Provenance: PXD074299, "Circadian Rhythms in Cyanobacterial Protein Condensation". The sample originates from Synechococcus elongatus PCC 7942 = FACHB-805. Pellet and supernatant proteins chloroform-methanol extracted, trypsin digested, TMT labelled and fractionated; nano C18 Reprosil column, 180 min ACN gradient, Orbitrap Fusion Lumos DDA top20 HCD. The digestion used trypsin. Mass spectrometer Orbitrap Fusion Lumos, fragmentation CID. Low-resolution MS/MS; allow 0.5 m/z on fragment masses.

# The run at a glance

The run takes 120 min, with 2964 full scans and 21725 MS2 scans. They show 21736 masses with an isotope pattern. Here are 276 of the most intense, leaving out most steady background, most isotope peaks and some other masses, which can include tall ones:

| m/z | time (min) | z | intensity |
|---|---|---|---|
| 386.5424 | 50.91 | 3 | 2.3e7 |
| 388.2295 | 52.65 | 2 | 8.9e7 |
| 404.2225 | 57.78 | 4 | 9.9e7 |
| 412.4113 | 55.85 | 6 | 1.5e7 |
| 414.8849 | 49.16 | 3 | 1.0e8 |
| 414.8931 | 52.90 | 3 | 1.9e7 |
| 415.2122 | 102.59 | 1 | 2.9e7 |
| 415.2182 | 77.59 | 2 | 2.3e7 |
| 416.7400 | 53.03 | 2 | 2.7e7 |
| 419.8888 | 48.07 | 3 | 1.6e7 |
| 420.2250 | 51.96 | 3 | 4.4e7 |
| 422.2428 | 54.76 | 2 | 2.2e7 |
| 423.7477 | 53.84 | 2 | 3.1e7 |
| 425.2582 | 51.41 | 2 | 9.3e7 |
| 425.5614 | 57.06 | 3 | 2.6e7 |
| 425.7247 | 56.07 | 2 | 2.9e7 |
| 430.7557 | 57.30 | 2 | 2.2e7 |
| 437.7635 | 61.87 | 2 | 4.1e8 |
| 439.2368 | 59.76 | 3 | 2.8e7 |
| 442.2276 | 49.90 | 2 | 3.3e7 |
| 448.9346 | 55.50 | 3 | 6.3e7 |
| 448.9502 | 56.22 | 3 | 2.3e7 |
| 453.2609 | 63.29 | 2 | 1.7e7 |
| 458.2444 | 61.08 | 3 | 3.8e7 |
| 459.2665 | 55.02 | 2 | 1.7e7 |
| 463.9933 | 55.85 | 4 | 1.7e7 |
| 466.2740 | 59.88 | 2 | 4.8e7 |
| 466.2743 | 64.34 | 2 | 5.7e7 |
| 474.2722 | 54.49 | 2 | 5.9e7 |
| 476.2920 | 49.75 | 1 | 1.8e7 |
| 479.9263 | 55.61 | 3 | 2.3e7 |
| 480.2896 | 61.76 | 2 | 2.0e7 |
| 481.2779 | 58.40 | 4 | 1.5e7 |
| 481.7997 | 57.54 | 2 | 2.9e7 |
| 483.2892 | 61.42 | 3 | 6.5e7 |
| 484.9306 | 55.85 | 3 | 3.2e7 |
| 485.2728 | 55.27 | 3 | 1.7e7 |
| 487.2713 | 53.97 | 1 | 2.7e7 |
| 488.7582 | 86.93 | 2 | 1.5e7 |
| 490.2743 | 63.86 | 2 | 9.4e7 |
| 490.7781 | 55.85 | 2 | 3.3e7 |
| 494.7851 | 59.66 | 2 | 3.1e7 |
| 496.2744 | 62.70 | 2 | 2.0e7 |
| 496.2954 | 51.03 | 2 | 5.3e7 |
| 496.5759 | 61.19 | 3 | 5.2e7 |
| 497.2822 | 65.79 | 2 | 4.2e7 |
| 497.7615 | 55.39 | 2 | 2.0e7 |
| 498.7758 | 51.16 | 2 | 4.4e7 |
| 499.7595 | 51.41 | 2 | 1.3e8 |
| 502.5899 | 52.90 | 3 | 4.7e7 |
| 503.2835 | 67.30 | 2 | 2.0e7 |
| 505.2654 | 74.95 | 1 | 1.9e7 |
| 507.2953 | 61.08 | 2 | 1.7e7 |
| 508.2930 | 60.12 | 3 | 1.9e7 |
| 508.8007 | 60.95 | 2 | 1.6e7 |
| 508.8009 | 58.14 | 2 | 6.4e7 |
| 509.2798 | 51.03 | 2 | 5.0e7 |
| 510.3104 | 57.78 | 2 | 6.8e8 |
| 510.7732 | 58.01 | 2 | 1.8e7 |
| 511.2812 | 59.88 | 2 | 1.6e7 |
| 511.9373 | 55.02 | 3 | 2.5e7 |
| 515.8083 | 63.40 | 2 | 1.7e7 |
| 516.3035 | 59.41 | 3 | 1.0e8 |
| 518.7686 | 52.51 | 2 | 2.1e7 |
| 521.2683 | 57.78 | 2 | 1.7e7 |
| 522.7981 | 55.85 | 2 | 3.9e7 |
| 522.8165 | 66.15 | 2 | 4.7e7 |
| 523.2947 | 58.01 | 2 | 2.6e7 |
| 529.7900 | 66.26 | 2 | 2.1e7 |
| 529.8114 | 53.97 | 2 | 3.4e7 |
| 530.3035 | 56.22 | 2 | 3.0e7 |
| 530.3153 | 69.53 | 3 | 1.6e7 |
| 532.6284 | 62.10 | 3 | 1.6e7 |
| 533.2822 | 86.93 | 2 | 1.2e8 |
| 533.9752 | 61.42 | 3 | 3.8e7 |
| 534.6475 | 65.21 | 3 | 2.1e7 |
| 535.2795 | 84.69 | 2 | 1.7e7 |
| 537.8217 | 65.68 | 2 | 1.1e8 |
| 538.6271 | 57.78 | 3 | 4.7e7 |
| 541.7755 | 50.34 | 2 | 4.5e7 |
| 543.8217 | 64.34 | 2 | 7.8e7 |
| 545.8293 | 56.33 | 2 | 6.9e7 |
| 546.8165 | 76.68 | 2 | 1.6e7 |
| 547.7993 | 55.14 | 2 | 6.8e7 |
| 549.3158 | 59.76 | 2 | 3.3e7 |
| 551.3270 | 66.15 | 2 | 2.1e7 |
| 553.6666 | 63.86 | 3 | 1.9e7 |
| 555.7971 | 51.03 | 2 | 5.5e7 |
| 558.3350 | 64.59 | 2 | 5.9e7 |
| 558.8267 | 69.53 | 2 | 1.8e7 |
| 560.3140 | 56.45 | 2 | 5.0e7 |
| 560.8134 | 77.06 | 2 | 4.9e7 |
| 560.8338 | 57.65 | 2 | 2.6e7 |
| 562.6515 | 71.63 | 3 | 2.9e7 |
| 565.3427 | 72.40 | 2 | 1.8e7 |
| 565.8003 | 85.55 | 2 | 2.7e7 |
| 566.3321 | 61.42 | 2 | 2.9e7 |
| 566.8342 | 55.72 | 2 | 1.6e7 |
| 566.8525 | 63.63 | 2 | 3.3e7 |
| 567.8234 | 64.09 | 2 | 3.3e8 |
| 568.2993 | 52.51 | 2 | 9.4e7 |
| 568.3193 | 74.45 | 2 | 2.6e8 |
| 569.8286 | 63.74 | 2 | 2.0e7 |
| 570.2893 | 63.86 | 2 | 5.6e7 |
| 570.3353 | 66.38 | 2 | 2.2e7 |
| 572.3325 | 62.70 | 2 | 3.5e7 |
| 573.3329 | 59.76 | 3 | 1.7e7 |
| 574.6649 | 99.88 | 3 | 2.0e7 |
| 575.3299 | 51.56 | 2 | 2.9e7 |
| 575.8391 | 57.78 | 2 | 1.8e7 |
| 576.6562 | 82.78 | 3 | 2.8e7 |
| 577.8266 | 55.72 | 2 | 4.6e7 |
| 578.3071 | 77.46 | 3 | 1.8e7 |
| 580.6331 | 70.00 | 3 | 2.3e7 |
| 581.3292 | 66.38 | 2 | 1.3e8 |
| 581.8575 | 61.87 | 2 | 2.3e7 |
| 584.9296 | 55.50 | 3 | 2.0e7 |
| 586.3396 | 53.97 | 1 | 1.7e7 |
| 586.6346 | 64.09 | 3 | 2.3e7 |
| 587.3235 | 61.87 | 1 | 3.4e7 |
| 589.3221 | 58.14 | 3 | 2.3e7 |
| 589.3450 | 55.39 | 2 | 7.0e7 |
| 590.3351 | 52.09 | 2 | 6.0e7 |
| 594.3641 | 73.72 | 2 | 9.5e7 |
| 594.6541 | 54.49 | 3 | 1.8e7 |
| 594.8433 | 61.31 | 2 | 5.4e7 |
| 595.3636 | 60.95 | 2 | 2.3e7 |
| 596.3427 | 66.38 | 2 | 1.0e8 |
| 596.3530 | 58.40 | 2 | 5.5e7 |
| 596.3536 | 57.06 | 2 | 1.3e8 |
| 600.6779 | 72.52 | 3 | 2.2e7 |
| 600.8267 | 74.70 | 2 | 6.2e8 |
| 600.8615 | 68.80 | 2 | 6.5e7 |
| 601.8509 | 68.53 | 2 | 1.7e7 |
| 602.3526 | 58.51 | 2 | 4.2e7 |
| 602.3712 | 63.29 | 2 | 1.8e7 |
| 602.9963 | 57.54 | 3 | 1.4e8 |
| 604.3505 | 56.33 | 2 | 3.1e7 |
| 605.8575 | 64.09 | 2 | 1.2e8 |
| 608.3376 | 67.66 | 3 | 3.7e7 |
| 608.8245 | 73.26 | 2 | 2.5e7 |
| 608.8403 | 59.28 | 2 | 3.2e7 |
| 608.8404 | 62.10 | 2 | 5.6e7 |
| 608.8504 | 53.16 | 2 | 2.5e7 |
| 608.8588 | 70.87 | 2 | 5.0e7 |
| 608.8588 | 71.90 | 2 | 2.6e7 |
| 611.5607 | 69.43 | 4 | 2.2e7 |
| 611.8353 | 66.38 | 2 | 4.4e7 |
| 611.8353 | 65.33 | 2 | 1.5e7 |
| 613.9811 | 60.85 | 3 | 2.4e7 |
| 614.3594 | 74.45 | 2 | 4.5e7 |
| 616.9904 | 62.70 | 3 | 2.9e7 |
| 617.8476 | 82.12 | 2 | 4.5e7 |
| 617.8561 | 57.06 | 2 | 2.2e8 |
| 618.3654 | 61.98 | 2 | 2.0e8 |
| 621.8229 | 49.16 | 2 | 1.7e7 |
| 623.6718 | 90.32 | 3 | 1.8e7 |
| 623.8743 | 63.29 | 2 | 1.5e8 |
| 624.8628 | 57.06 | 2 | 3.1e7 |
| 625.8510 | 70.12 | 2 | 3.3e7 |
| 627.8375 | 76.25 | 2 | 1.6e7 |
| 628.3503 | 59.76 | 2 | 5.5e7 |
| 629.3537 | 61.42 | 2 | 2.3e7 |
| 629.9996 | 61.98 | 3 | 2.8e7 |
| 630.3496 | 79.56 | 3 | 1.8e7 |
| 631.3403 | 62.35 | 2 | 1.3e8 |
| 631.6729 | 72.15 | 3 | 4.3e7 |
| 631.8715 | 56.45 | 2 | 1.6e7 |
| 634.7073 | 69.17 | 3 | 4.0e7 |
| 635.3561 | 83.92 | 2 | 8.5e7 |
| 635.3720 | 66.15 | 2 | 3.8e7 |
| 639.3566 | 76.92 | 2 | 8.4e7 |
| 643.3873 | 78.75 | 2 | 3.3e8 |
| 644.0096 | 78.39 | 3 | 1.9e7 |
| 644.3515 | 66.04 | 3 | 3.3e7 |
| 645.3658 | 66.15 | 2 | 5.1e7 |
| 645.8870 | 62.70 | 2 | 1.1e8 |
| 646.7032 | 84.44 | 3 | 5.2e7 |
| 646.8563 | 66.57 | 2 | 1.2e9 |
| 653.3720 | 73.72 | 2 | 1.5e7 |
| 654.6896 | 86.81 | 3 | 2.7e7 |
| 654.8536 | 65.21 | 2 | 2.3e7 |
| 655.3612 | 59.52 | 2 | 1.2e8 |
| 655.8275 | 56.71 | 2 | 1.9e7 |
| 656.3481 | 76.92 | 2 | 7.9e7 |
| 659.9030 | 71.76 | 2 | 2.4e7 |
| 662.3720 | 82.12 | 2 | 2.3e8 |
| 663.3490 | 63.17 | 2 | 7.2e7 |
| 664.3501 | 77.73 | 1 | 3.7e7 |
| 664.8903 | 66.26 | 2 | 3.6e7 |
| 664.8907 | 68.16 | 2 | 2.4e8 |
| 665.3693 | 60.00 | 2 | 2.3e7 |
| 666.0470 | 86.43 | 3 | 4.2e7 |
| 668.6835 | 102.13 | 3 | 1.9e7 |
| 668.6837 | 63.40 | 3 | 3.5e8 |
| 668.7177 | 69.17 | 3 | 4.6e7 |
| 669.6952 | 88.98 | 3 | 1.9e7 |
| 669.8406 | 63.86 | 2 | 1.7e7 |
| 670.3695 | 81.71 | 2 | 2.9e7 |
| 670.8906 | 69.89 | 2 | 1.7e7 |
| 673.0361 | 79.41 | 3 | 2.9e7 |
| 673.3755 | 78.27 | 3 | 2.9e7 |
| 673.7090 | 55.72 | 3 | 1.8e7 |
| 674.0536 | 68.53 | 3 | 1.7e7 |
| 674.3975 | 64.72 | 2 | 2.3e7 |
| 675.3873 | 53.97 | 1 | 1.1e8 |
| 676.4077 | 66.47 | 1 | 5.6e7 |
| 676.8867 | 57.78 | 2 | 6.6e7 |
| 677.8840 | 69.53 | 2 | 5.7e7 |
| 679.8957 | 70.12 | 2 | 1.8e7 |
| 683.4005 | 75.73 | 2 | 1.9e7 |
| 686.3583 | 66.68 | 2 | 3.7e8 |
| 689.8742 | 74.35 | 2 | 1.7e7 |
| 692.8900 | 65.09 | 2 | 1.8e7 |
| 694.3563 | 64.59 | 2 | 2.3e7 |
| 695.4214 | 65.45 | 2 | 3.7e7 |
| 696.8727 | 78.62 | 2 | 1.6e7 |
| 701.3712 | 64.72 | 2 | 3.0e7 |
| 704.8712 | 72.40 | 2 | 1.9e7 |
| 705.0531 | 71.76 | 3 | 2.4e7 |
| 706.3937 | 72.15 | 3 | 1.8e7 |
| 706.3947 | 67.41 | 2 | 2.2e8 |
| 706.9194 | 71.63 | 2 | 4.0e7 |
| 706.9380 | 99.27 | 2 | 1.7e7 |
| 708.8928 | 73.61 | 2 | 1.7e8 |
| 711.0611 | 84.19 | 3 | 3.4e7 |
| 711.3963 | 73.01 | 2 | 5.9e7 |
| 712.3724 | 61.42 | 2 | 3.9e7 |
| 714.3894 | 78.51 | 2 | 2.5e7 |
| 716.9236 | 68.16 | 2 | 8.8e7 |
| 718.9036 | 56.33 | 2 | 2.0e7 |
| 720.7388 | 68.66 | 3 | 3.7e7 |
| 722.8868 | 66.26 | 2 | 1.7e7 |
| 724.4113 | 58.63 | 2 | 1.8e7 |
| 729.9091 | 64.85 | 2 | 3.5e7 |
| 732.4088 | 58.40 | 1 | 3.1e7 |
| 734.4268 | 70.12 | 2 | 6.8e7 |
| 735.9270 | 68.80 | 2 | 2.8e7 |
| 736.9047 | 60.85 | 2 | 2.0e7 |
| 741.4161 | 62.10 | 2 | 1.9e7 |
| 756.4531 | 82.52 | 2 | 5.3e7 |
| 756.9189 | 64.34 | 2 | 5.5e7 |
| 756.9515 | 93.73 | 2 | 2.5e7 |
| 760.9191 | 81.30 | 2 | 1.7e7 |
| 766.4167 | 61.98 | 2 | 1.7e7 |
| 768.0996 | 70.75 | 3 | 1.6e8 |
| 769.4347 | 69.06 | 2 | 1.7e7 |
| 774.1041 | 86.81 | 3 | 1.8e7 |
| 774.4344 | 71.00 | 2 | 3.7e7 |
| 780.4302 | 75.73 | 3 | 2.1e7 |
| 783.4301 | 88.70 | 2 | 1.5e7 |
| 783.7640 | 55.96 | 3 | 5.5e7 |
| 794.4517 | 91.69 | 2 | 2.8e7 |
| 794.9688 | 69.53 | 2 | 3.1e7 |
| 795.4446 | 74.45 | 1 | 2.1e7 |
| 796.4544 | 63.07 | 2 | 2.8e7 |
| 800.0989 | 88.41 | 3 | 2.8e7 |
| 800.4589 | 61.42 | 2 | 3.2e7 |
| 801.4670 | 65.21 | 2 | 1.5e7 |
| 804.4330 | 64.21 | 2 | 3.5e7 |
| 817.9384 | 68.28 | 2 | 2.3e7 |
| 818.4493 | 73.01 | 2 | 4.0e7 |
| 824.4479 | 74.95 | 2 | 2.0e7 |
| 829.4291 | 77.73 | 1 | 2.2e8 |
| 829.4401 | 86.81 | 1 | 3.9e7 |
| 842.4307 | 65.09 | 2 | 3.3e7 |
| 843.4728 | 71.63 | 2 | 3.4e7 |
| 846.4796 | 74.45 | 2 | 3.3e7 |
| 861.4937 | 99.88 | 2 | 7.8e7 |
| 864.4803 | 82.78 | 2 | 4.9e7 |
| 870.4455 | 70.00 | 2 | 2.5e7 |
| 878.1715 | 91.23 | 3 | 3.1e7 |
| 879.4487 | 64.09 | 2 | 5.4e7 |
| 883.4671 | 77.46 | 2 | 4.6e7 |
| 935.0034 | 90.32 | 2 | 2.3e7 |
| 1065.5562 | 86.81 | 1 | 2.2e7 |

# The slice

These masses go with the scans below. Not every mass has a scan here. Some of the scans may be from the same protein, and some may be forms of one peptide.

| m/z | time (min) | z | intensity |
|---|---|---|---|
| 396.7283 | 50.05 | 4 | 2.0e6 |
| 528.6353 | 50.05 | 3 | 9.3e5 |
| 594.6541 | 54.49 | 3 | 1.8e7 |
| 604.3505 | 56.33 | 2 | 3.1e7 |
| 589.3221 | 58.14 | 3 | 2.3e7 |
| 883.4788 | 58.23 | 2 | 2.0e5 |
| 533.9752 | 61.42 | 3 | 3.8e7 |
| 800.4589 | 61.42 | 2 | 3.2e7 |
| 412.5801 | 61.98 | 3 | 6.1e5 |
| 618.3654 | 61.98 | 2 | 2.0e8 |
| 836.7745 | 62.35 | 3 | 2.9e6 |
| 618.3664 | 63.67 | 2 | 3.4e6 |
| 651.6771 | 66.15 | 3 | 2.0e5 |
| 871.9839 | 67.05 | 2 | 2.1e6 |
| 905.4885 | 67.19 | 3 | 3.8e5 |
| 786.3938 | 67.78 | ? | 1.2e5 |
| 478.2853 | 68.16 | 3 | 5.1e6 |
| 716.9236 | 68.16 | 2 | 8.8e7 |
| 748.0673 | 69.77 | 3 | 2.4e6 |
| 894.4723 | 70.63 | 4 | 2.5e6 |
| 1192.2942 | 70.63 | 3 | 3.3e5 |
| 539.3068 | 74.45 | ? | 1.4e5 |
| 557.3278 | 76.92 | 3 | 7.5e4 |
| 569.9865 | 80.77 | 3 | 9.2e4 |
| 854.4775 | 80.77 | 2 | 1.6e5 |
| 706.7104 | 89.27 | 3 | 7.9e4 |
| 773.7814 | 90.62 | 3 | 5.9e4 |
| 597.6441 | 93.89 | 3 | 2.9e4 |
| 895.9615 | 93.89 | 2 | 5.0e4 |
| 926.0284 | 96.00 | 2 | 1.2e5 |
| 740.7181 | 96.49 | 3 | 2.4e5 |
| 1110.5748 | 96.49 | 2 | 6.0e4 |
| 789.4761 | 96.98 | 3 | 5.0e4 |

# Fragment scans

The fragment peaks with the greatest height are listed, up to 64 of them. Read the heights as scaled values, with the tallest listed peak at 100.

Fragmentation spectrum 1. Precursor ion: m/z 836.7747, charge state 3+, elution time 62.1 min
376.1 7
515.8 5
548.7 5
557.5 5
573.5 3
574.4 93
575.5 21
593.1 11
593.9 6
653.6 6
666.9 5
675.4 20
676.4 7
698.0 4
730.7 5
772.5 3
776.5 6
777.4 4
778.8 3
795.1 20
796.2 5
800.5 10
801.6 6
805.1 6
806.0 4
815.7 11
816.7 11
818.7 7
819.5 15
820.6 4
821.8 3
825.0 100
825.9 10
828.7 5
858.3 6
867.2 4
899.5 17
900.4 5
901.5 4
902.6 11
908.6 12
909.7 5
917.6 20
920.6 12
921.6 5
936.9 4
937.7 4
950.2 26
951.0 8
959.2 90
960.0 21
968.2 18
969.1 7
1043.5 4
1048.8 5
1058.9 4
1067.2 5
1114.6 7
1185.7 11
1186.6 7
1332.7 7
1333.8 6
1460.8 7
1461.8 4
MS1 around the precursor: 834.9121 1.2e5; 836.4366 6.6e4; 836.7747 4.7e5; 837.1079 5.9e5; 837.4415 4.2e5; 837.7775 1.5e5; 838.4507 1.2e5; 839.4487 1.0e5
Proposed peptide: [TMT6plex]-GGVNN[Deamidated]QVGSAAFQQSGTTPTK[TMT6plex] (confidence 55%); or [TMT6plex]-GGVN[Deamidated]NQVGSAAFQQSGTTPTK[TMT6plex] (confidence 25%); or [TMT6plex]-GGVNNQ[Deamidated]VGSAAFQQSGTTPTK[TMT6plex] (confidence 15%)
Too few site-determining ions to place the modification firmly.
Annotation (top candidate):
* 574.4 = y3
* 575.5 = y3 iso1
* 593.1 = b11(2+)
* 666.9 = b12(2+)
* 675.4 = y4
* 676.4 = y4 iso1
* 698.0 = y11(2+)
* 772.5 = a6
* 776.5 = y5
* 795.1 = b14(2+)
* 800.5 = b6
* 801.6 = b6 iso1
* 867.2 = b16(2+)
* 899.5 = b7
* 900.4 = b7 iso1
* 902.6 = y7-H2O
* 908.6 = b17-H2O(2+)
* 917.6 = b17(2+)
* 920.6 = y7
* 921.6 = y7 iso1
* 959.2 = b18-H2O(2+)
* 968.2 = b18(2+)
* 1043.5 = b9
* 1048.8 = y8
* 1067.2 = b20(2+)
* 1114.6 = b10
* 1185.7 = b11
* 1186.6 = b11 iso1
* 1332.7 = b12
* 1333.8 = b12 iso1
* 1460.8 = b13
* 1461.8 = b13 iso1

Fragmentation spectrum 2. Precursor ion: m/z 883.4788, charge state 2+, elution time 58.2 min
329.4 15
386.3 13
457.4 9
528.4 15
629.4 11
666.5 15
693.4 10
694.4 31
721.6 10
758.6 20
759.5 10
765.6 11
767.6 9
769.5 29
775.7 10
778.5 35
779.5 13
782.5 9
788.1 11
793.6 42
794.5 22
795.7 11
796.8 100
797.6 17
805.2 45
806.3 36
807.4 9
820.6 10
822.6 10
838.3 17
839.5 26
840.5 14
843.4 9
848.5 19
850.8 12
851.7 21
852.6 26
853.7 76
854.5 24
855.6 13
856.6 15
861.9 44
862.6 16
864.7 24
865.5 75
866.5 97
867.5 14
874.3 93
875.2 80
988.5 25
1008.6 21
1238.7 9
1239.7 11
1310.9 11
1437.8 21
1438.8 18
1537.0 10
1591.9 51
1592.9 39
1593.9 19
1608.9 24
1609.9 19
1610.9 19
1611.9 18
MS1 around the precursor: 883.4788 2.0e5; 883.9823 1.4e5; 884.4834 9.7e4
Proposed peptide: [TMT6plex]-VGAATETEMK[TMT6plex]DR (confidence 99%)
Annotation:
* 329.4 = b1
* 386.3 = b2
* 457.4 = b3
* 528.4 = b4
* 629.4 = b5
* 758.6 = b6
* 759.5 = b6 iso1
* 778.5 = y4
* 779.5 = y4 iso1
* 796.8 = b11(2+)
* 874.3 = precursor-H2O(2+)
* 988.5 = b8
* 1008.6 = y6
* 1238.7 = y8
* 1437.8 = y11
* 1438.8 = y11 iso1
* 1591.9 = b11
* 1592.9 = b11 iso1

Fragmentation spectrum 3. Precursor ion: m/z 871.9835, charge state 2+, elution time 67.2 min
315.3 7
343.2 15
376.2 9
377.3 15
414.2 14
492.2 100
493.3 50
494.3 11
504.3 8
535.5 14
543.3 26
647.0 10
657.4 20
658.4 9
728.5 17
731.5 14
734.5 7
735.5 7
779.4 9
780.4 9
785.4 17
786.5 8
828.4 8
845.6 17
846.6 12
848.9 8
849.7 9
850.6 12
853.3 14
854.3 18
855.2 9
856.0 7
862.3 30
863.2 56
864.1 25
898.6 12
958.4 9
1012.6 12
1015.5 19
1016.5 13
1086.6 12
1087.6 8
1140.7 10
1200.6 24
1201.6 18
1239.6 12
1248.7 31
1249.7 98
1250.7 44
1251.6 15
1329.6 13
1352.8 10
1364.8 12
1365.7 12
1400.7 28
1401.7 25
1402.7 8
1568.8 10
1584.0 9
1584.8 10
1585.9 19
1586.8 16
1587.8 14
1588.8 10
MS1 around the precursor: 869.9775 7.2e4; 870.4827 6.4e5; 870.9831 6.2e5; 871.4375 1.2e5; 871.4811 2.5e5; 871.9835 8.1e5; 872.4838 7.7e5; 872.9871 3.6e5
Proposed peptide: [TMT6plex]-IAENAGLNGAVISER (confidence 99%)
Annotation:
* 315.3 = a1
* 343.2 = b1
* 414.2 = b2
* 504.3 = y4
* 543.3 = b3
* 657.4 = b4
* 658.4 = b4 iso1
* 728.5 = b5
* 731.5 = y7
* 785.4 = b6
* 786.5 = b6 iso1
* 828.4 = y8-NH3
* 845.6 = y8
* 846.6 = y8 iso1
* 863.2 = precursor-H2O(2+)
* 898.6 = b7
* 958.4 = y9
* 1012.6 = b8
* 1015.5 = y10
* 1016.5 = y10 iso1
* 1086.6 = y11
* 1087.6 = y11 iso1
* 1140.7 = b10
* 1200.6 = y12
* 1201.6 = y12 iso1
* 1239.6 = b11
* 1329.6 = y13
* 1352.8 = b12
* 1400.7 = y14
* 1401.7 = y14 iso1
* 1568.8 = b14

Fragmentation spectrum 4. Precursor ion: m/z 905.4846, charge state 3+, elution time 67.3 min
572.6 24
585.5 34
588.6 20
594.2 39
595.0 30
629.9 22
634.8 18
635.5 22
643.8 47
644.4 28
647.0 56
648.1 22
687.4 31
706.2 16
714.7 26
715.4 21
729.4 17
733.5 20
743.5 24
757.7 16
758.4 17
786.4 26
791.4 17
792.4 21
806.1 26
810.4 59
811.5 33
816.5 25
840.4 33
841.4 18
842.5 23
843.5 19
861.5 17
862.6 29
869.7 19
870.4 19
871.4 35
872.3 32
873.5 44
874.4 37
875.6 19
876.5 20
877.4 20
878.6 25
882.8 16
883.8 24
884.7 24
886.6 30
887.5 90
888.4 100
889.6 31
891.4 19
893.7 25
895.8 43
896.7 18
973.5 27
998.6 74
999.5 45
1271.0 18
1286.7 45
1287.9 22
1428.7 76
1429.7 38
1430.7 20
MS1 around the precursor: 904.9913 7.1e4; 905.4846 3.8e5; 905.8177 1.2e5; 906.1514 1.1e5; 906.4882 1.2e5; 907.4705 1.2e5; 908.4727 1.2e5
Proposed peptide: no confident match

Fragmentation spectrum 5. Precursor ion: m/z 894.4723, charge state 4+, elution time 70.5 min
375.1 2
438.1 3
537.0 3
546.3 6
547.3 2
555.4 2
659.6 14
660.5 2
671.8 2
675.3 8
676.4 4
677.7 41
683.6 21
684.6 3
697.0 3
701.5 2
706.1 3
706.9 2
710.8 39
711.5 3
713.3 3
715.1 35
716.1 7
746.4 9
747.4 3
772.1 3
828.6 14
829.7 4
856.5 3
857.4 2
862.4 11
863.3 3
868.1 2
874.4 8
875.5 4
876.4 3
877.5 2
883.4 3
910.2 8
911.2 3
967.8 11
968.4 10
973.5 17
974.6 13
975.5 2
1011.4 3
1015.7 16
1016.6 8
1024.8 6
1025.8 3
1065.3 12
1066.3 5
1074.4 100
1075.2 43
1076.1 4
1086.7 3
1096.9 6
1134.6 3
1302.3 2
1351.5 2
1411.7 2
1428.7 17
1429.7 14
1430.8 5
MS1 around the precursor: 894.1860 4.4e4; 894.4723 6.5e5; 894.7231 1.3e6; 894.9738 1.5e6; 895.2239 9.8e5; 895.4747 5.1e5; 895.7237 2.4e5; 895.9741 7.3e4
Proposed peptide: [TMT6plex]-TVTASGGSSLARPQLYQTVPGSTIVQAEQQDR (confidence 90%)
Annotation:
* 546.3 = y4
* 547.3 = y4 iso1
* 659.6 = b12(2+)
* 675.3 = y5
* 676.4 = y5 iso1
* 715.1 = y13(2+)
* 746.4 = y6
* 747.4 = y6 iso1
* 772.1 = b14(2+)
* 828.6 = b15(2+)
* 856.5 = y7-H2O
* 862.4 = a8
* 874.4 = y7
* 875.5 = y7 iso1
* 910.2 = b16(2+)
* 973.5 = y8
* 974.6 = y8 iso1
* 1015.7 = b18-H2O(2+) or y29(3+)
* 1024.8 = b18(2+)
* 1065.3 = b19-H2O(2+)
* 1074.4 = b19(2+)
* 1086.7 = y9
* 1411.7 = y13-NH3
* 1428.7 = y13
* 1429.7 = y13 iso1

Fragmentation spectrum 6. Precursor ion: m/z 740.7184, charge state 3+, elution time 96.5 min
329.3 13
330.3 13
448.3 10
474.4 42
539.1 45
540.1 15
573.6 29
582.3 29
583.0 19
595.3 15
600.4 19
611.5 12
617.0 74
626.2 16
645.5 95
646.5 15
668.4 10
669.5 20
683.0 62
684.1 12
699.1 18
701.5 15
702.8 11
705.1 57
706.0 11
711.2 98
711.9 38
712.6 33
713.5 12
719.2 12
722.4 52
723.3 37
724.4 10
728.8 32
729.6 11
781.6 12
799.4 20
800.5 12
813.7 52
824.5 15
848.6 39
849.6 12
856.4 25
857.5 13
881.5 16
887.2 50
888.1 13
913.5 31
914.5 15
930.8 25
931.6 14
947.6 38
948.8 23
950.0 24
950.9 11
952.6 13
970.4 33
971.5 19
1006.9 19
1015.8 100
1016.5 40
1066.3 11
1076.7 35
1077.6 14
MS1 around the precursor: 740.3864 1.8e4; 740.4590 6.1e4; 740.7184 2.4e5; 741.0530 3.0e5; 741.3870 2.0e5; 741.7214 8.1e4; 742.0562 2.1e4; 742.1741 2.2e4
Proposed peptide: [TMT6plex]-LGTVTFVESSGGGGFFSGLTA (confidence 99%)
Annotation:
* 448.3 = y5
* 582.3 = b4-H2O or b9(2+)
* 595.3 = y6
* 600.4 = b4
* 617.0 = b10-H2O(2+)
* 626.2 = b10(2+)
* 645.5 = b11-H2O(2+)
* 683.0 = b12(2+)
* 701.5 = b5
* 711.2 = b13(2+)
* 799.4 = y8
* 800.5 = y8 iso1
* 813.7 = b15(2+)
* 848.6 = b6
* 849.6 = b6 iso1
* 856.4 = y9
* 857.5 = y9 iso1
* 887.2 = b16(2+)
* 913.5 = y10
* 914.5 = y10 iso1
* 930.8 = b17(2+)
* 947.6 = b7
* 948.8 = b7 iso1
* 950.0 = b18-H2O(2+)
* 970.4 = y11
* 971.5 = y11 iso1
* 1015.8 = b19(2+)
* 1066.3 = b20(2+)
* 1076.7 = b8
* 1077.6 = b8 iso1

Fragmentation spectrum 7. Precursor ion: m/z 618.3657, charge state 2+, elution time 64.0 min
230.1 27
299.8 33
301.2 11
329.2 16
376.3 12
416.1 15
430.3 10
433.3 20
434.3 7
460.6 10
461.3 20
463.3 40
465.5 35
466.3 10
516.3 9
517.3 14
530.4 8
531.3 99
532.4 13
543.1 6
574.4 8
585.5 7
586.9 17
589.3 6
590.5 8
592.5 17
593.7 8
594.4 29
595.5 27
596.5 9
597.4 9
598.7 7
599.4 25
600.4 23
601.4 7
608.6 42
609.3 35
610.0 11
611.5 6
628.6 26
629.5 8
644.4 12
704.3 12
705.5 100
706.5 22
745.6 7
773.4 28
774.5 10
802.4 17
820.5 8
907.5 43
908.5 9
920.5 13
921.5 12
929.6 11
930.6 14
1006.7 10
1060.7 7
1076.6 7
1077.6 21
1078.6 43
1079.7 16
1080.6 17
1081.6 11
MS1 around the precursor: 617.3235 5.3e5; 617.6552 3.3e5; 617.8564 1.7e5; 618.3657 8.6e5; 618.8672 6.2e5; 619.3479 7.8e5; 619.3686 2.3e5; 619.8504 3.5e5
Proposed peptide: [TMT6plex]-VSDLESK[TMT6plex] (confidence 99%)
Annotation:
* 301.2 = a1
* 329.2 = b1
* 376.3 = y1
* 463.3 = y2
* 531.3 = b3
* 532.4 = b3 iso1
* 574.4 = y3-H2O
* 592.5 = y3
* 644.4 = b4
* 705.5 = y4
* 706.5 = y4 iso1
* 745.6 = a5
* 773.4 = b5
* 774.5 = b5 iso1
* 820.5 = y5
* 907.5 = y6
* 908.5 = y6 iso1

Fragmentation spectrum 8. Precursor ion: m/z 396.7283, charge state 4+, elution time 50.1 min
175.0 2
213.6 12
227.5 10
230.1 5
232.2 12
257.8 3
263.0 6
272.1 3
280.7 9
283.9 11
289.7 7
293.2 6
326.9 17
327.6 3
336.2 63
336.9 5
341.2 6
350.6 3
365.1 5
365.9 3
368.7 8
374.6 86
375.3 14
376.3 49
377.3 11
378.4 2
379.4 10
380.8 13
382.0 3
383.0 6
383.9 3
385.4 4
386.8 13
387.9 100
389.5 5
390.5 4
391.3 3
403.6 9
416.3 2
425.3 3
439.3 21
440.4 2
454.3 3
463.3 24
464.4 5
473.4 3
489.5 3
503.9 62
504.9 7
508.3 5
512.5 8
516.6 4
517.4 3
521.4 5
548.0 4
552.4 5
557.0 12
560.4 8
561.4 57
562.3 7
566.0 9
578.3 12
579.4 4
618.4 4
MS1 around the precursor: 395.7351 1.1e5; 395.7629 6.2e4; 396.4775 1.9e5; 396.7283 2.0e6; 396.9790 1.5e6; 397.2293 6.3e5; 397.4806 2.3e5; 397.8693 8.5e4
Proposed peptide: [TMT6plex]-SHARPVEDSK[TMT6plex] (confidence 99%)
Annotation:
* 232.2 = y2(2+)
* 336.2 = b7(3+)
* 374.6 = b8(3+)
* 376.3 = y1
* 377.3 = y1 iso1
* 380.8 = b5-H2O(2+)
* 403.6 = y5(2+) or b9(3+)
* 439.3 = b6(2+)
* 454.3 = b2
* 463.3 = y2
* 464.4 = y2 iso1
* 503.9 = b7(2+)
* 557.0 = y8-H2O(2+)
* 561.4 = b8(2+)
* 566.0 = y8(2+)
* 578.3 = y3
* 579.4 = y3 iso1

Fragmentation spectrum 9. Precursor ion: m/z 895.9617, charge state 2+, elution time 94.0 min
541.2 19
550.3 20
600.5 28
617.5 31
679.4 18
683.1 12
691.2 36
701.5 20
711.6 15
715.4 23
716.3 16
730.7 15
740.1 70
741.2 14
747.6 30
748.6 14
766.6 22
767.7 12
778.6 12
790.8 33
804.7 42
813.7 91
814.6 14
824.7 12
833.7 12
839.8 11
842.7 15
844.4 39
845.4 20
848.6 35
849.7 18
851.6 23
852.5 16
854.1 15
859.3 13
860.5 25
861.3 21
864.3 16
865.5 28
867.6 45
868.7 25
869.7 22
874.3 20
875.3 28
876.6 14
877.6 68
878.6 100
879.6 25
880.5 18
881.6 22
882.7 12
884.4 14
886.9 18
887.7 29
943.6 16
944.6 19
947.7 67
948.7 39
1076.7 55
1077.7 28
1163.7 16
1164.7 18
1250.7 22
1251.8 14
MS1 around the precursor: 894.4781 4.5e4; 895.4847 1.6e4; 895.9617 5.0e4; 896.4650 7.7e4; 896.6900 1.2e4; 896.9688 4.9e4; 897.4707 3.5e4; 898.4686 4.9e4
Compared with scan 6, this peptide measures about 429.22 Da lighter. Shared peaks include that scan's b4, b5, b6, b7 and b8. Moved by the same mass: scan 6's y11 to 541.2 (y6 here).
Proposed peptide: [TMT6plex]-LGTVTFVESSGGGGFF (confidence 90%)
Annotation:
* 541.2 = y6
* 600.5 = b4
* 701.5 = b5
* 715.4 = y8
* 844.4 = y9
* 845.4 = y9 iso1
* 848.6 = b6
* 849.7 = b6 iso1
* 947.7 = b7
* 948.7 = b7 iso1
* 1076.7 = b8
* 1077.7 = b8 iso1
* 1163.7 = b9
* 1250.7 = b10
* 1251.8 = b10 iso1

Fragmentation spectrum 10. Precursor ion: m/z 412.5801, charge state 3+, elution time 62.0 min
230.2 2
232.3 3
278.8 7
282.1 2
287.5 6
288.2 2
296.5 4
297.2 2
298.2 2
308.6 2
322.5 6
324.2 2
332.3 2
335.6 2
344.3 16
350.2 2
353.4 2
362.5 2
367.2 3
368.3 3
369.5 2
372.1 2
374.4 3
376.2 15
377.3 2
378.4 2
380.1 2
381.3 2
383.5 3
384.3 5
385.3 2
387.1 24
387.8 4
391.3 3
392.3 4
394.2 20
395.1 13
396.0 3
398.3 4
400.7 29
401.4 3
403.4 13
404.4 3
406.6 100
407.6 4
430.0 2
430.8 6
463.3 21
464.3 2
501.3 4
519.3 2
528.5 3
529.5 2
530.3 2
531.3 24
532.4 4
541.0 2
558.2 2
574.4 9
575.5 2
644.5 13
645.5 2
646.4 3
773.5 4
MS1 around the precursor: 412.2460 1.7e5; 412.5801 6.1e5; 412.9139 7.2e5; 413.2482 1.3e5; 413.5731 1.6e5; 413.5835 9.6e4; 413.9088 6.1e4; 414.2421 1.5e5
The same neutral mass as scan 7, at another charge, but 2 min earlier. Recurring here: that scan's b3, b4, b5, y1 and y2.
Proposed peptide: [TMT6plex]-VSDLESK[TMT6plex] (confidence 98%)
Annotation:
* 344.3 = y4-H2O(2+)
* 353.4 = y4(2+)
* 376.2 = y1
* 377.3 = y1 iso1
* 387.1 = b5(2+)
* 398.3 = b2-H2O
* 406.6 = precursor-H2O(3+)
* 430.8 = b6(2+)
* 463.3 = y2
* 464.3 = y2 iso1
* 531.3 = b3
* 532.4 = b3 iso1
* 574.4 = y3-H2O
* 575.5 = y3-H2O iso1
* 644.5 = b4
* 645.5 = b4 iso1
* 773.5 = b5

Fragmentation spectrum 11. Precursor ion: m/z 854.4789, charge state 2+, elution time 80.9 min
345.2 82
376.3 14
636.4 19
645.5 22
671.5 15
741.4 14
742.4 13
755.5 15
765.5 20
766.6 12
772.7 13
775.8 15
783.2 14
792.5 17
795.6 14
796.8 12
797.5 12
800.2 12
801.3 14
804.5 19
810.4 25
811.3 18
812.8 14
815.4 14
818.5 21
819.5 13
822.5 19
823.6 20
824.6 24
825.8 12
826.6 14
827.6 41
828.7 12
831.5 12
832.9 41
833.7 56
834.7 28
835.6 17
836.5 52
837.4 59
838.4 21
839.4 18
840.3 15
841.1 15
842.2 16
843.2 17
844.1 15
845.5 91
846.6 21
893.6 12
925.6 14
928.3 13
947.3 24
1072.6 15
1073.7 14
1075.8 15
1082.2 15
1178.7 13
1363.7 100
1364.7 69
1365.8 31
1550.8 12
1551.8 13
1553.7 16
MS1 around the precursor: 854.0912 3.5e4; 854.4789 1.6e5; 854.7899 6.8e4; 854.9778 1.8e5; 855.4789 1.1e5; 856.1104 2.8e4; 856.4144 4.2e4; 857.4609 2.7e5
Proposed peptide: [TMT6plex]-N[Deamidated]WGVQQELFK[TMT6plex] (confidence 85%); or [TMT6plex]-NWGVQ[Deamidated]QELFK[TMT6plex] (confidence 5%)
Too few site-determining ions to place the modification firmly.
Annotation (top candidate):
* 345.2 = b1
* 376.3 = y1
* 636.4 = y3
* 765.5 = y4
* 766.6 = y4 iso1
* 797.5 = b5-H2O
* 815.4 = b5
* 845.5 = precursor-H2O(2+)
* 893.6 = y5
* 925.6 = b6-H2O
* 1072.6 = b7
* 1363.7 = y9
* 1364.7 = y9 iso1

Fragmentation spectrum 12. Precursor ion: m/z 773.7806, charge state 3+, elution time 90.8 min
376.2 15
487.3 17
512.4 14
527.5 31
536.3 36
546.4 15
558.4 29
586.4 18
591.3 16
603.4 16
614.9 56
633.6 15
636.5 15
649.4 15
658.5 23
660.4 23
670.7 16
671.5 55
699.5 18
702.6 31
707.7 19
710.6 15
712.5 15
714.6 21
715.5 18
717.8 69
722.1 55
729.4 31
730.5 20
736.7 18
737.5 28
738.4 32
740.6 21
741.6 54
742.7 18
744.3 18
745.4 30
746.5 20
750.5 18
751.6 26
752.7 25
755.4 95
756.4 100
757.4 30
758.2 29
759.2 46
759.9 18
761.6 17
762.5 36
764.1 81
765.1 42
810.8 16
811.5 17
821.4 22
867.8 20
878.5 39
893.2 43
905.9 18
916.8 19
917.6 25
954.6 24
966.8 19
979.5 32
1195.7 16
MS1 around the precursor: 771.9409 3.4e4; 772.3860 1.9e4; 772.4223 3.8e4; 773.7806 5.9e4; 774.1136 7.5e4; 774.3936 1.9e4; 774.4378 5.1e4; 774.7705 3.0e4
Proposed peptide: [TMT6plex]-YITYAIVAGDPNILVVNVR (confidence 90%)
Annotation:
* 487.3 = y4
* 512.4 = y9(2+)
* 586.4 = y5
* 591.3 = b9(2+)
* 699.5 = y6
* 867.8 = b14(2+)
* 954.6 = b6
* 966.8 = b16(2+)
* 1195.7 = y11

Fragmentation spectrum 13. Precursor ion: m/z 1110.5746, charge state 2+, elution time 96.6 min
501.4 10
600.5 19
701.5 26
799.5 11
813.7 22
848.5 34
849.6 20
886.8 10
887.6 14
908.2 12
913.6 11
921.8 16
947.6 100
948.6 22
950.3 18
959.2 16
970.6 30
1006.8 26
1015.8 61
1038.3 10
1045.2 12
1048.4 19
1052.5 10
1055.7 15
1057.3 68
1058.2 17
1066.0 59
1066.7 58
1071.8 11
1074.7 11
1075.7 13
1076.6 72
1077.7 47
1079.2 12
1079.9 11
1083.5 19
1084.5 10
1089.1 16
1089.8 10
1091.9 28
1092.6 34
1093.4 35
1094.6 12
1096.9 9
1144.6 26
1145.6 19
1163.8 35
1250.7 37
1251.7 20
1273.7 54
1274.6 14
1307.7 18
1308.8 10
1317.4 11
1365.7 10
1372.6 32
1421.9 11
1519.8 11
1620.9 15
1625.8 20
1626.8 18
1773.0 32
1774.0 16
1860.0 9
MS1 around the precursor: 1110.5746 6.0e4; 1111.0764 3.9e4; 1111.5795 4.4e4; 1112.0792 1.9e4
Same neutral mass as scan 6, at another charge and at about the same time. The peaks in common include scan 6's b4, b5, b6, b7, b8, y8, y10 and y11.
Proposed peptide: [TMT6plex]-LGTVTFVESSGGGGFFSGLTA (confidence 99%)
Annotation:
* 501.4 = b3
* 600.5 = b4
* 701.5 = b5
* 799.5 = y8
* 848.5 = b6
* 849.6 = b6 iso1
* 913.6 = y10
* 947.6 = b7
* 948.6 = b7 iso1
* 970.6 = y11
* 1057.3 = y12
* 1058.2 = y12 iso1
* 1076.6 = b8
* 1077.7 = b8 iso1
* 1144.6 = y13
* 1163.8 = b9
* 1250.7 = b10
* 1251.7 = b10 iso1
* 1273.7 = y14
* 1274.6 = y14 iso1
* 1307.7 = b11
* 1308.8 = b11 iso1
* 1372.6 = y15
* 1421.9 = b13
* 1519.8 = y16
* 1620.9 = y17
* 1625.8 = b15
* 1626.8 = b15 iso1
* 1773.0 = b16
* 1774.0 = b16 iso1
* 1860.0 = b17

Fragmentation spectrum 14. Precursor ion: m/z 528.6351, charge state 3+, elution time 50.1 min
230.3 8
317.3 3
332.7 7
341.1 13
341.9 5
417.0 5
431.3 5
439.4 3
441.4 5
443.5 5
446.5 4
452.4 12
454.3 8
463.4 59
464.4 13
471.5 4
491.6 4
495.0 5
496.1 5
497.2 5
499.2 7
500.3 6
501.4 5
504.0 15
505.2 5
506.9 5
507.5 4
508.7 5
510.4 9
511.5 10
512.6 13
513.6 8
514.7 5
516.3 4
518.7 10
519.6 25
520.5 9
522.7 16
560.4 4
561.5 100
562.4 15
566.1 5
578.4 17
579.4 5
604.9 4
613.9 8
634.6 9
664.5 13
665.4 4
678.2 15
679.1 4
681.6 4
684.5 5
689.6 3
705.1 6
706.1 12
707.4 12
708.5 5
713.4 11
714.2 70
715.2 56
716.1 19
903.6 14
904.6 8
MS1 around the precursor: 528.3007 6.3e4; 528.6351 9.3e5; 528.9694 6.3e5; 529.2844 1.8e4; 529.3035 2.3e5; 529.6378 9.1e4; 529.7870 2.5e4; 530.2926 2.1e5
The same neutral mass as scan 8, in a different charge state and at about the same time. Recurring here: that scan's b2, b6(2+), b7(2+), b8(2+), y2, y3 and y8(2+).
Proposed peptide: [TMT6plex]-SHARPVEDSK[TMT6plex] (confidence 99%)
Annotation:
* 317.3 = b1
* 341.1 = b4(2+)
* 439.4 = b6(2+)
* 452.4 = y6(2+)
* 454.3 = b2
* 463.4 = y2
* 464.4 = y2 iso1
* 504.0 = b7(2+)
* 522.7 = precursor-H2O(3+)
* 560.4 = y3-H2O
* 561.5 = b8(2+)
* 566.1 = y8(2+)
* 578.4 = y3
* 579.4 = y3 iso1
* 604.9 = b9(2+)
* 634.6 = y9(2+)
* 664.5 = b4-NH3
* 665.4 = b4-NH3 iso1
* 707.4 = y4
* 708.5 = y4 iso1
* 903.6 = y6
* 904.6 = y6 iso1

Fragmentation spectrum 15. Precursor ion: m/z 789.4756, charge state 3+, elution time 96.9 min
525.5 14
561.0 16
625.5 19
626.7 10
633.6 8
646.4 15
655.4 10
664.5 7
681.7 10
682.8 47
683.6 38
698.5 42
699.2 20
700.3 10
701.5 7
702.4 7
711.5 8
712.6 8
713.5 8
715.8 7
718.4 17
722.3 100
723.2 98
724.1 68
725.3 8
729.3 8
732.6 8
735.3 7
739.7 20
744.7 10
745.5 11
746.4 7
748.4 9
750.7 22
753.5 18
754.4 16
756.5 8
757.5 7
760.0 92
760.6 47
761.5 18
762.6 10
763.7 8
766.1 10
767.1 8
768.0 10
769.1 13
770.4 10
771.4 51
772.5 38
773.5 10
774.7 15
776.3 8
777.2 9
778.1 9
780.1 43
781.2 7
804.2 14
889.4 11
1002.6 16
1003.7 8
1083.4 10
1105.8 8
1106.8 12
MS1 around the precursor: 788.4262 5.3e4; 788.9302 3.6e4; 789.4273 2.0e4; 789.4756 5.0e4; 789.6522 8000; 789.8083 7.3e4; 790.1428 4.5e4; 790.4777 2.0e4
Proposed peptide: [TMT6plex]-AGRPLVIIAEDIEK[TMT6plex]EALA (confidence 98%)
Annotation:
* 561.0 = b9(2+)
* 625.5 = b10(2+)
* 682.8 = b11(2+)
* 698.5 = b15(3+)
* 715.8 = y11(2+)
* 722.3 = b16(3+)
* 760.6 = y5
* 761.5 = y5 iso1
* 804.2 = b13(2+)
* 889.4 = y6
* 1002.6 = y7
* 1003.7 = y7 iso1

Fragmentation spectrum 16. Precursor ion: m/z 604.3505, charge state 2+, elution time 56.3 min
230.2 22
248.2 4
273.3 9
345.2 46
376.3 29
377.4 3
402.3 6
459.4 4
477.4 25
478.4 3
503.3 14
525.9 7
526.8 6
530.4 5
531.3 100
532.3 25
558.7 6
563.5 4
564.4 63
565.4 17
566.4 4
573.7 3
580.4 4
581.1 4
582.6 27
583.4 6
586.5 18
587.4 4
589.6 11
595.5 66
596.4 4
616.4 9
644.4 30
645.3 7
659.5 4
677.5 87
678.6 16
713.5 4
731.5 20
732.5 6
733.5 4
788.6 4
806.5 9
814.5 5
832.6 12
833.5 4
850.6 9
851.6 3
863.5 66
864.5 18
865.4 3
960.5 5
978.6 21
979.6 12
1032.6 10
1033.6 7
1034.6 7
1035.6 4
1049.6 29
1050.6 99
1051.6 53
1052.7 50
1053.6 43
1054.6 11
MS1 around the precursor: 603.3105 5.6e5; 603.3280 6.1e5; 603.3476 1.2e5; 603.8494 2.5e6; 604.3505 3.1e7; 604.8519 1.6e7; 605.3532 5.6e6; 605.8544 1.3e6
Proposed peptide: [TMT6plex]-N[Deamidated]GEISTK[TMT6plex] (confidence 99%)
Annotation:
* 345.2 = b1
* 376.3 = y1
* 377.4 = y1 iso1
* 402.3 = b2
* 459.4 = y2-H2O
* 477.4 = y2
* 478.4 = y2 iso1
* 503.3 = a3
* 531.3 = b3
* 532.3 = b3 iso1
* 564.4 = y3
* 565.4 = y3 iso1
* 595.5 = precursor-H2O(2+)
* 616.4 = a4
* 644.4 = b4
* 645.3 = b4 iso1
* 659.5 = y4-H2O
* 677.5 = y4
* 678.6 = y4 iso1
* 713.5 = b5-H2O
* 731.5 = b5
* 732.5 = b5 iso1
* 788.6 = y5-H2O
* 806.5 = y5
* 814.5 = b6-H2O
* 832.6 = b6
* 833.5 = b6 iso1
* 863.5 = y6
* 864.5 = y6 iso1

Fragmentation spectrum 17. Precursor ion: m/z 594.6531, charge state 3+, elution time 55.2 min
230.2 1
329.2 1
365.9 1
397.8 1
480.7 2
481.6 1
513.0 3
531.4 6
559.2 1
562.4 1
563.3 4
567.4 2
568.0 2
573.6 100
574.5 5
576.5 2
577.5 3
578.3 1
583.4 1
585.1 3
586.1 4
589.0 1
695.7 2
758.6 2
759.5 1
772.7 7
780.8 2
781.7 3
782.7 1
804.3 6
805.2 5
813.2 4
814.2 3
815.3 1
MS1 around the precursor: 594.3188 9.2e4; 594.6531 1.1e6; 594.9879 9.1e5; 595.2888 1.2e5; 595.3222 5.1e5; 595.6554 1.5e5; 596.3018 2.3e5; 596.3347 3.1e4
Proposed peptide: [TMT6plex]-VGAATETEM[Oxidation]K[TMT6plex]DR (confidence 90%)
Annotation:
* 513.0 = y6(2+)
* 577.5 = y7(2+)
* 758.6 = b6
* 759.5 = b6 iso1
* 804.3 = b11(2+)

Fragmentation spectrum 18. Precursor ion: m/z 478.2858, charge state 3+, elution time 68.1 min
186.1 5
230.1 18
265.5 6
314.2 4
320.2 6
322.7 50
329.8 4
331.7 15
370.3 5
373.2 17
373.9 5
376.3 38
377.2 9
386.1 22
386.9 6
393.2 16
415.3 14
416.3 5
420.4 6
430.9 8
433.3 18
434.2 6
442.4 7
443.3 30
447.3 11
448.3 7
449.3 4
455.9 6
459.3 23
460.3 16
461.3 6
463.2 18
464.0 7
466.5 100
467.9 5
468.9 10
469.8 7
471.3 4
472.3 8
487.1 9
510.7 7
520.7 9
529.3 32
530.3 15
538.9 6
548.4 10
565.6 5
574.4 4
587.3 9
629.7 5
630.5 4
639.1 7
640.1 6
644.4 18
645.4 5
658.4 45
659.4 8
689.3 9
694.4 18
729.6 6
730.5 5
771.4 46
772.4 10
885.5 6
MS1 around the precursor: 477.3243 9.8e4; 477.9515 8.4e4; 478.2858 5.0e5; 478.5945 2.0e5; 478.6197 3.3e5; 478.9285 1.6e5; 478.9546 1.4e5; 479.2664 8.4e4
Proposed peptide: [TMT6plex]-LEDAINATK[TMT6plex] (confidence 99%)
Annotation:
* 322.7 = y4-H2O(2+)
* 329.8 = b4(2+)
* 331.7 = y4(2+)
* 376.3 = y1
* 377.2 = y1 iso1
* 386.1 = b5(2+)
* 443.3 = b6(2+)
* 459.3 = y2-H2O
* 529.3 = b8(2+)
* 548.4 = y3
* 587.3 = b3
* 658.4 = b4
* 659.4 = b4 iso1
* 771.4 = b5
* 772.4 = b5 iso1
* 885.5 = b6

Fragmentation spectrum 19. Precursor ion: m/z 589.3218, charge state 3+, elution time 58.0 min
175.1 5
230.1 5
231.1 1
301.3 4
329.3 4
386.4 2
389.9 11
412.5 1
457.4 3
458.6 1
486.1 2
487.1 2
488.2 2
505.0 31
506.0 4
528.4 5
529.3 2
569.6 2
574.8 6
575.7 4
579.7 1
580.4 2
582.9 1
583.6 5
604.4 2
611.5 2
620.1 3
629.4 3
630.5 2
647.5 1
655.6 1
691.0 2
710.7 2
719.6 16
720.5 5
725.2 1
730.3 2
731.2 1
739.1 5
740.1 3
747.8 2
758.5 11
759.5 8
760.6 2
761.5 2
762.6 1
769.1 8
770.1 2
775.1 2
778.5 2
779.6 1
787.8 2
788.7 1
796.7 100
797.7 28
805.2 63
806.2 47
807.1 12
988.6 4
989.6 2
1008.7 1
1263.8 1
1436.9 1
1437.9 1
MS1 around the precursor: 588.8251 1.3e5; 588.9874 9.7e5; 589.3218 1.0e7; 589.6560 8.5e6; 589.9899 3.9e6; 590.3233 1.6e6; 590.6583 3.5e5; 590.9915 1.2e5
Same neutral mass as scan 2, in a different charge state and at about the same time. Recurring here: scan 2's b1, b3, b4, b6, b8 and b11(2+).
Proposed peptide: [TMT6plex]-VGAATETEMK[TMT6plex]DR (confidence 99%)
Annotation:
* 175.1 = y1
* 301.3 = a1
* 329.3 = b1
* 389.9 = y4(2+)
* 457.4 = b3
* 505.0 = y6(2+)
* 528.4 = b4
* 529.3 = b4 iso1
* 569.6 = y7(2+)
* 583.6 = precursor-H2O(3+)
* 620.1 = y8(2+)
* 719.6 = y11(2+)
* 739.1 = b10(2+)
* 758.5 = b6
* 796.7 = b11(2+)
* 988.6 = b8
* 989.6 = b8 iso1

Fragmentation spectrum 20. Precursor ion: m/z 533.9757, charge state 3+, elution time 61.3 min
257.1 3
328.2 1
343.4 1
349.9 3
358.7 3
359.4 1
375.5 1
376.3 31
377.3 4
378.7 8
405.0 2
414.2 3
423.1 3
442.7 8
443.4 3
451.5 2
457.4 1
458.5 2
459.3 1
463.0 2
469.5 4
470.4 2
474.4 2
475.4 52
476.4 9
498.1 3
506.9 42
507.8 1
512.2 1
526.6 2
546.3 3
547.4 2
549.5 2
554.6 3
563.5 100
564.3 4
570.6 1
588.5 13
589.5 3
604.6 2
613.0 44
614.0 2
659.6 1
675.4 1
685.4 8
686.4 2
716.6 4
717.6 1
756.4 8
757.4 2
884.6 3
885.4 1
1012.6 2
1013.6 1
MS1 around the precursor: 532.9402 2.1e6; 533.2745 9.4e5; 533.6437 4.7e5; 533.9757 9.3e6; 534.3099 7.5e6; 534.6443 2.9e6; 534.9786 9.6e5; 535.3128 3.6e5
Proposed peptide: [TMT6plex]-NDPEAQQLVK[TMT6plex] (confidence 99%)
Annotation:
* 358.7 = y4(2+)
* 376.3 = y1
* 377.3 = y1 iso1
* 378.7 = b5(2+)
* 423.1 = y5(2+)
* 442.7 = b6(2+)
* 475.4 = y2
* 476.4 = y2 iso1
* 506.9 = b7(2+)
* 563.5 = b8(2+)
* 588.5 = y3
* 589.5 = y3 iso1
* 613.0 = b9(2+)
* 685.4 = b4
* 686.4 = b4 iso1
* 716.6 = y4
* 717.6 = y4 iso1
* 756.4 = b5
* 757.4 = b5 iso1
* 884.6 = b6
* 885.4 = b6 iso1
* 1012.6 = b7
* 1013.6 = b7 iso1

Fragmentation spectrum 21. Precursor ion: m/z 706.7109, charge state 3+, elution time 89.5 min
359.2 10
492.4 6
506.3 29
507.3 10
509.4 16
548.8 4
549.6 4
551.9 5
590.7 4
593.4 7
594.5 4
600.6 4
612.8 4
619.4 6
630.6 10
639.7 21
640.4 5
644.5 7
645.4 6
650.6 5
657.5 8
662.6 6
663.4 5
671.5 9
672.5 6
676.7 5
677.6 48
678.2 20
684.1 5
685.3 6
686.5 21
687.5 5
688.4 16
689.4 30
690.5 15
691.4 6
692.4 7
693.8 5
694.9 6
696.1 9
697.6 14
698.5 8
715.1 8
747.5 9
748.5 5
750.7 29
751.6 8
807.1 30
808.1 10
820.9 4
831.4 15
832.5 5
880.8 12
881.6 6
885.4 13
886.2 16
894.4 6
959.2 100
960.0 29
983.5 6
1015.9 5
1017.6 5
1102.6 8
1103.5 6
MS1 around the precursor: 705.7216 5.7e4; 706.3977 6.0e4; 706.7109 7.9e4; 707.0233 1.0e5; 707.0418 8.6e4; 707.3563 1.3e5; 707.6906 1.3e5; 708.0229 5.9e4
Proposed peptide: [TMT6plex]-GAGNDPLEIQFGAIFPSR (confidence 90%)
Annotation:
* 359.2 = y3
* 506.3 = y4
* 507.3 = y4 iso1
* 612.8 = b10(2+)
* 619.4 = y5
* 644.5 = b5
* 677.6 = b11-H2O(2+)
* 686.5 = b11(2+)
* 689.4 = y12(2+)
* 715.1 = b12(2+)
* 747.5 = y7
* 748.5 = y7 iso1
* 750.7 = b13(2+)
* 807.1 = b14(2+)
* 880.8 = b15(2+) or y16(2+)
* 983.5 = b8

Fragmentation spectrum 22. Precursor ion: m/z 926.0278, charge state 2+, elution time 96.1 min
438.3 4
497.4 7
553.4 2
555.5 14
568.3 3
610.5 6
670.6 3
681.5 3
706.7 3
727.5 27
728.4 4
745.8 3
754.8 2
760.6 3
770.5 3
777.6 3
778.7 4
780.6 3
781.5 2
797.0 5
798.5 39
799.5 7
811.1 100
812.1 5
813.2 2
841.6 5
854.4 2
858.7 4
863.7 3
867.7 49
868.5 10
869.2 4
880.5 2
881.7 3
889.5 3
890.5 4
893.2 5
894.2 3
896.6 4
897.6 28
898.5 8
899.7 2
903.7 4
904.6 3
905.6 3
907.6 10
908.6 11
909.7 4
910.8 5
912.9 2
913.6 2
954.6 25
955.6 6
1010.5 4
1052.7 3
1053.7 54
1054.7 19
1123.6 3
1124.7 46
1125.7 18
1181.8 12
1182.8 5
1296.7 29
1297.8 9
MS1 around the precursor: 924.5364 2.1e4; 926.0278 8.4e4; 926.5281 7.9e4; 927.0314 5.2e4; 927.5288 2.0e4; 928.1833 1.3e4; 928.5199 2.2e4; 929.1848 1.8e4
Proposed peptide: [TMT6plex]-YITYAIVAGDPNILV (confidence 99%)
Annotation:
* 555.5 = y5
* 727.5 = y7
* 728.4 = y7 iso1
* 770.5 = b4
* 780.6 = y8-H2O
* 798.5 = y8
* 799.5 = y8 iso1
* 841.6 = b5
* 880.5 = y9-NH3
* 897.6 = y9
* 898.5 = y9 iso1
* 954.6 = b6
* 955.6 = b6 iso1
* 1053.7 = b7
* 1054.7 = b7 iso1
* 1124.7 = b8
* 1125.7 = b8 iso1
* 1181.8 = b9
* 1182.8 = b9 iso1
* 1296.7 = b10
* 1297.8 = b10 iso1

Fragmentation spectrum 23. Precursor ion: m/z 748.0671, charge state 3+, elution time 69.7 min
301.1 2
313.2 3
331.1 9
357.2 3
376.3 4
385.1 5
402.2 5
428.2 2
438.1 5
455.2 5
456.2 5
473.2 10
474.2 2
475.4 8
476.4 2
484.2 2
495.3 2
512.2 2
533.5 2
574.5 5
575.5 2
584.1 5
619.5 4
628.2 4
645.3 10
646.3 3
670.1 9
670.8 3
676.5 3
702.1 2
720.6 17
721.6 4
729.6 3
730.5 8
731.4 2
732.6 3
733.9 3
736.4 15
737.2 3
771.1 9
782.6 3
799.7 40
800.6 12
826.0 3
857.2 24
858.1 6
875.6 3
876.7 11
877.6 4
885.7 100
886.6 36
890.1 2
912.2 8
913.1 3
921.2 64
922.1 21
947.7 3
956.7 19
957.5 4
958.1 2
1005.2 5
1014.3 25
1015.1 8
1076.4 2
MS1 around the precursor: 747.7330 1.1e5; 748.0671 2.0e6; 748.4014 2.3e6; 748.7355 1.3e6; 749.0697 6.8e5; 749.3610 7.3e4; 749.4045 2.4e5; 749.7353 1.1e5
Proposed peptide: TNDAAGDGTTTATVLAHAVVK[TMT6plex] (confidence 99%)
Annotation:
* 313.2 = b3-H2O
* 331.1 = b3
* 376.3 = y1
* 402.2 = b4
* 455.2 = b5-H2O
* 473.2 = b5
* 474.2 = b5 iso1
* 475.4 = y2
* 476.4 = y2 iso1
* 512.2 = b6-H2O
* 574.5 = y3
* 575.5 = y3 iso1
* 619.5 = y10(2+)
* 645.3 = b7 or y4
* 670.1 = y11(2+)
* 702.1 = b8
* 720.6 = y12(2+)
* 771.1 = y13(2+)
* 782.6 = y5
* 799.7 = y14(2+) or b17(2+)
* 857.2 = y15(2+)
* 876.7 = y16-H2O(2+)
* 885.7 = y16(2+)
* 912.2 = y17-H2O(2+)
* 921.2 = y17(2+)
* 956.7 = y18(2+)
* 1014.3 = y19(2+)
* 1076.4 = b12

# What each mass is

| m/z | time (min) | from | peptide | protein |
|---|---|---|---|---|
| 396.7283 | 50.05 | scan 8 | [TMT6plex]-SHARPVEDSK[TMT6plex] | groEL |
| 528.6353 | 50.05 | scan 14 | [TMT6plex]-SHARPVEDSK[TMT6plex] | groEL |
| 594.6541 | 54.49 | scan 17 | [TMT6plex]-VGAATETEM[Oxidation]K[TMT6plex]DR | groEL |
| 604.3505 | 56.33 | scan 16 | [TMT6plex]-N[Deamidated]GEISTK[TMT6plex] | apcE |
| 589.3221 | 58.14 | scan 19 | [TMT6plex]-VGAATETEMK[TMT6plex]DR | groEL |
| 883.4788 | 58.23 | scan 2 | [TMT6plex]-VGAATETEMK[TMT6plex]DR | groEL |
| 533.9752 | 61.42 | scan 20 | [TMT6plex]-NDPEAQQLVK[TMT6plex] | apcE |
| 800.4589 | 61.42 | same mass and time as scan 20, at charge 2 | [TMT6plex]-NDPEAQQLVK[TMT6plex] | apcE |
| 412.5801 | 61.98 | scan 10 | [TMT6plex]-VSDLESK[TMT6plex] | apcE |
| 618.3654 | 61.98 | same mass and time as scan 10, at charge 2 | [TMT6plex]-VSDLESK[TMT6plex] | apcE |
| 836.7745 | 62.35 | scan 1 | [TMT6plex]-GGVNN[Deamidated]QVGSAAFQQSGTTPTK[TMT6plex] (site uncertain) | apcE |
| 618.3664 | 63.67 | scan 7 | [TMT6plex]-VSDLESK[TMT6plex] | apcE |
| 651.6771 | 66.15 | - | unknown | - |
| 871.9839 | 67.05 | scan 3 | [TMT6plex]-IAENAGLNGAVISER | groEL |
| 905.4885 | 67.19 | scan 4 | unknown | - |
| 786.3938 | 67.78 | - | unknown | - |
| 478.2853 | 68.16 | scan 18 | [TMT6plex]-LEDAINATK[TMT6plex] | groEL |
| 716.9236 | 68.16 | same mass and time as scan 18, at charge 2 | [TMT6plex]-LEDAINATK[TMT6plex] | groEL |
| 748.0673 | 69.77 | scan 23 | TNDAAGDGTTTATVLAHAVVK[TMT6plex] | groEL |
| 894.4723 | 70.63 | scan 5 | [TMT6plex]-TVTASGGSSLARPQLYQTVPGSTIVQAEQQDR | apcE |
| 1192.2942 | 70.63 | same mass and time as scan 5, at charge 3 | [TMT6plex]-TVTASGGSSLARPQLYQTVPGSTIVQAEQQDR | apcE |
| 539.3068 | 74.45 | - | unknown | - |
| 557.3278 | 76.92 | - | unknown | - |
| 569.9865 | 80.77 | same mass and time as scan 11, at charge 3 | [TMT6plex]-N[Deamidated]WGVQQELFK[TMT6plex] (site uncertain) | apcE |
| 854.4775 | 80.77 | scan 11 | [TMT6plex]-N[Deamidated]WGVQQELFK[TMT6plex] (site uncertain) | apcE |
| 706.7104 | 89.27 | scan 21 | [TMT6plex]-GAGNDPLEIQFGAIFPSR | apcE |
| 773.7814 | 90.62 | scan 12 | [TMT6plex]-YITYAIVAGDPNILVVNVR | apcE |
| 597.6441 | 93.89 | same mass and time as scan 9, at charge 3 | [TMT6plex]-LGTVTFVESSGGGGFF | apcE |
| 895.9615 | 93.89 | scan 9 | [TMT6plex]-LGTVTFVESSGGGGFF | apcE |
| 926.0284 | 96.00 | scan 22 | [TMT6plex]-YITYAIVAGDPNILV | apcE |
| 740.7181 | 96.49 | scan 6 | [TMT6plex]-LGTVTFVESSGGGGFFSGLTA | apcE |
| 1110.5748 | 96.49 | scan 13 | [TMT6plex]-LGTVTFVESSGGGGFFSGLTA | apcE |
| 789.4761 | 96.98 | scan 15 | [TMT6plex]-AGRPLVIIAEDIEK[TMT6plex]EALA | groEL |

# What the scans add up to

- Scans 1, 5, 6, 7, 9, 10, 11, 12, 13, 16, 20, 21 and 22: 11 peptides of Phycobiliprotein ApcE (apcE, P28035). These scans cover residues 2-33, 108-128, 168-186, 218-227, 308-314, 317-323, 416-425, 454-471 and 494-514 of its 705 residues.
- Scans 2, 3, 8, 14, 15, 17, 18, 19 and 23: 6 peptides of Chaperonin GroEL (groEL, P22879). These scans cover residues 80-100, 132-141, 242-259, 379-390, 394-402 and 454-468 of its 544 residues.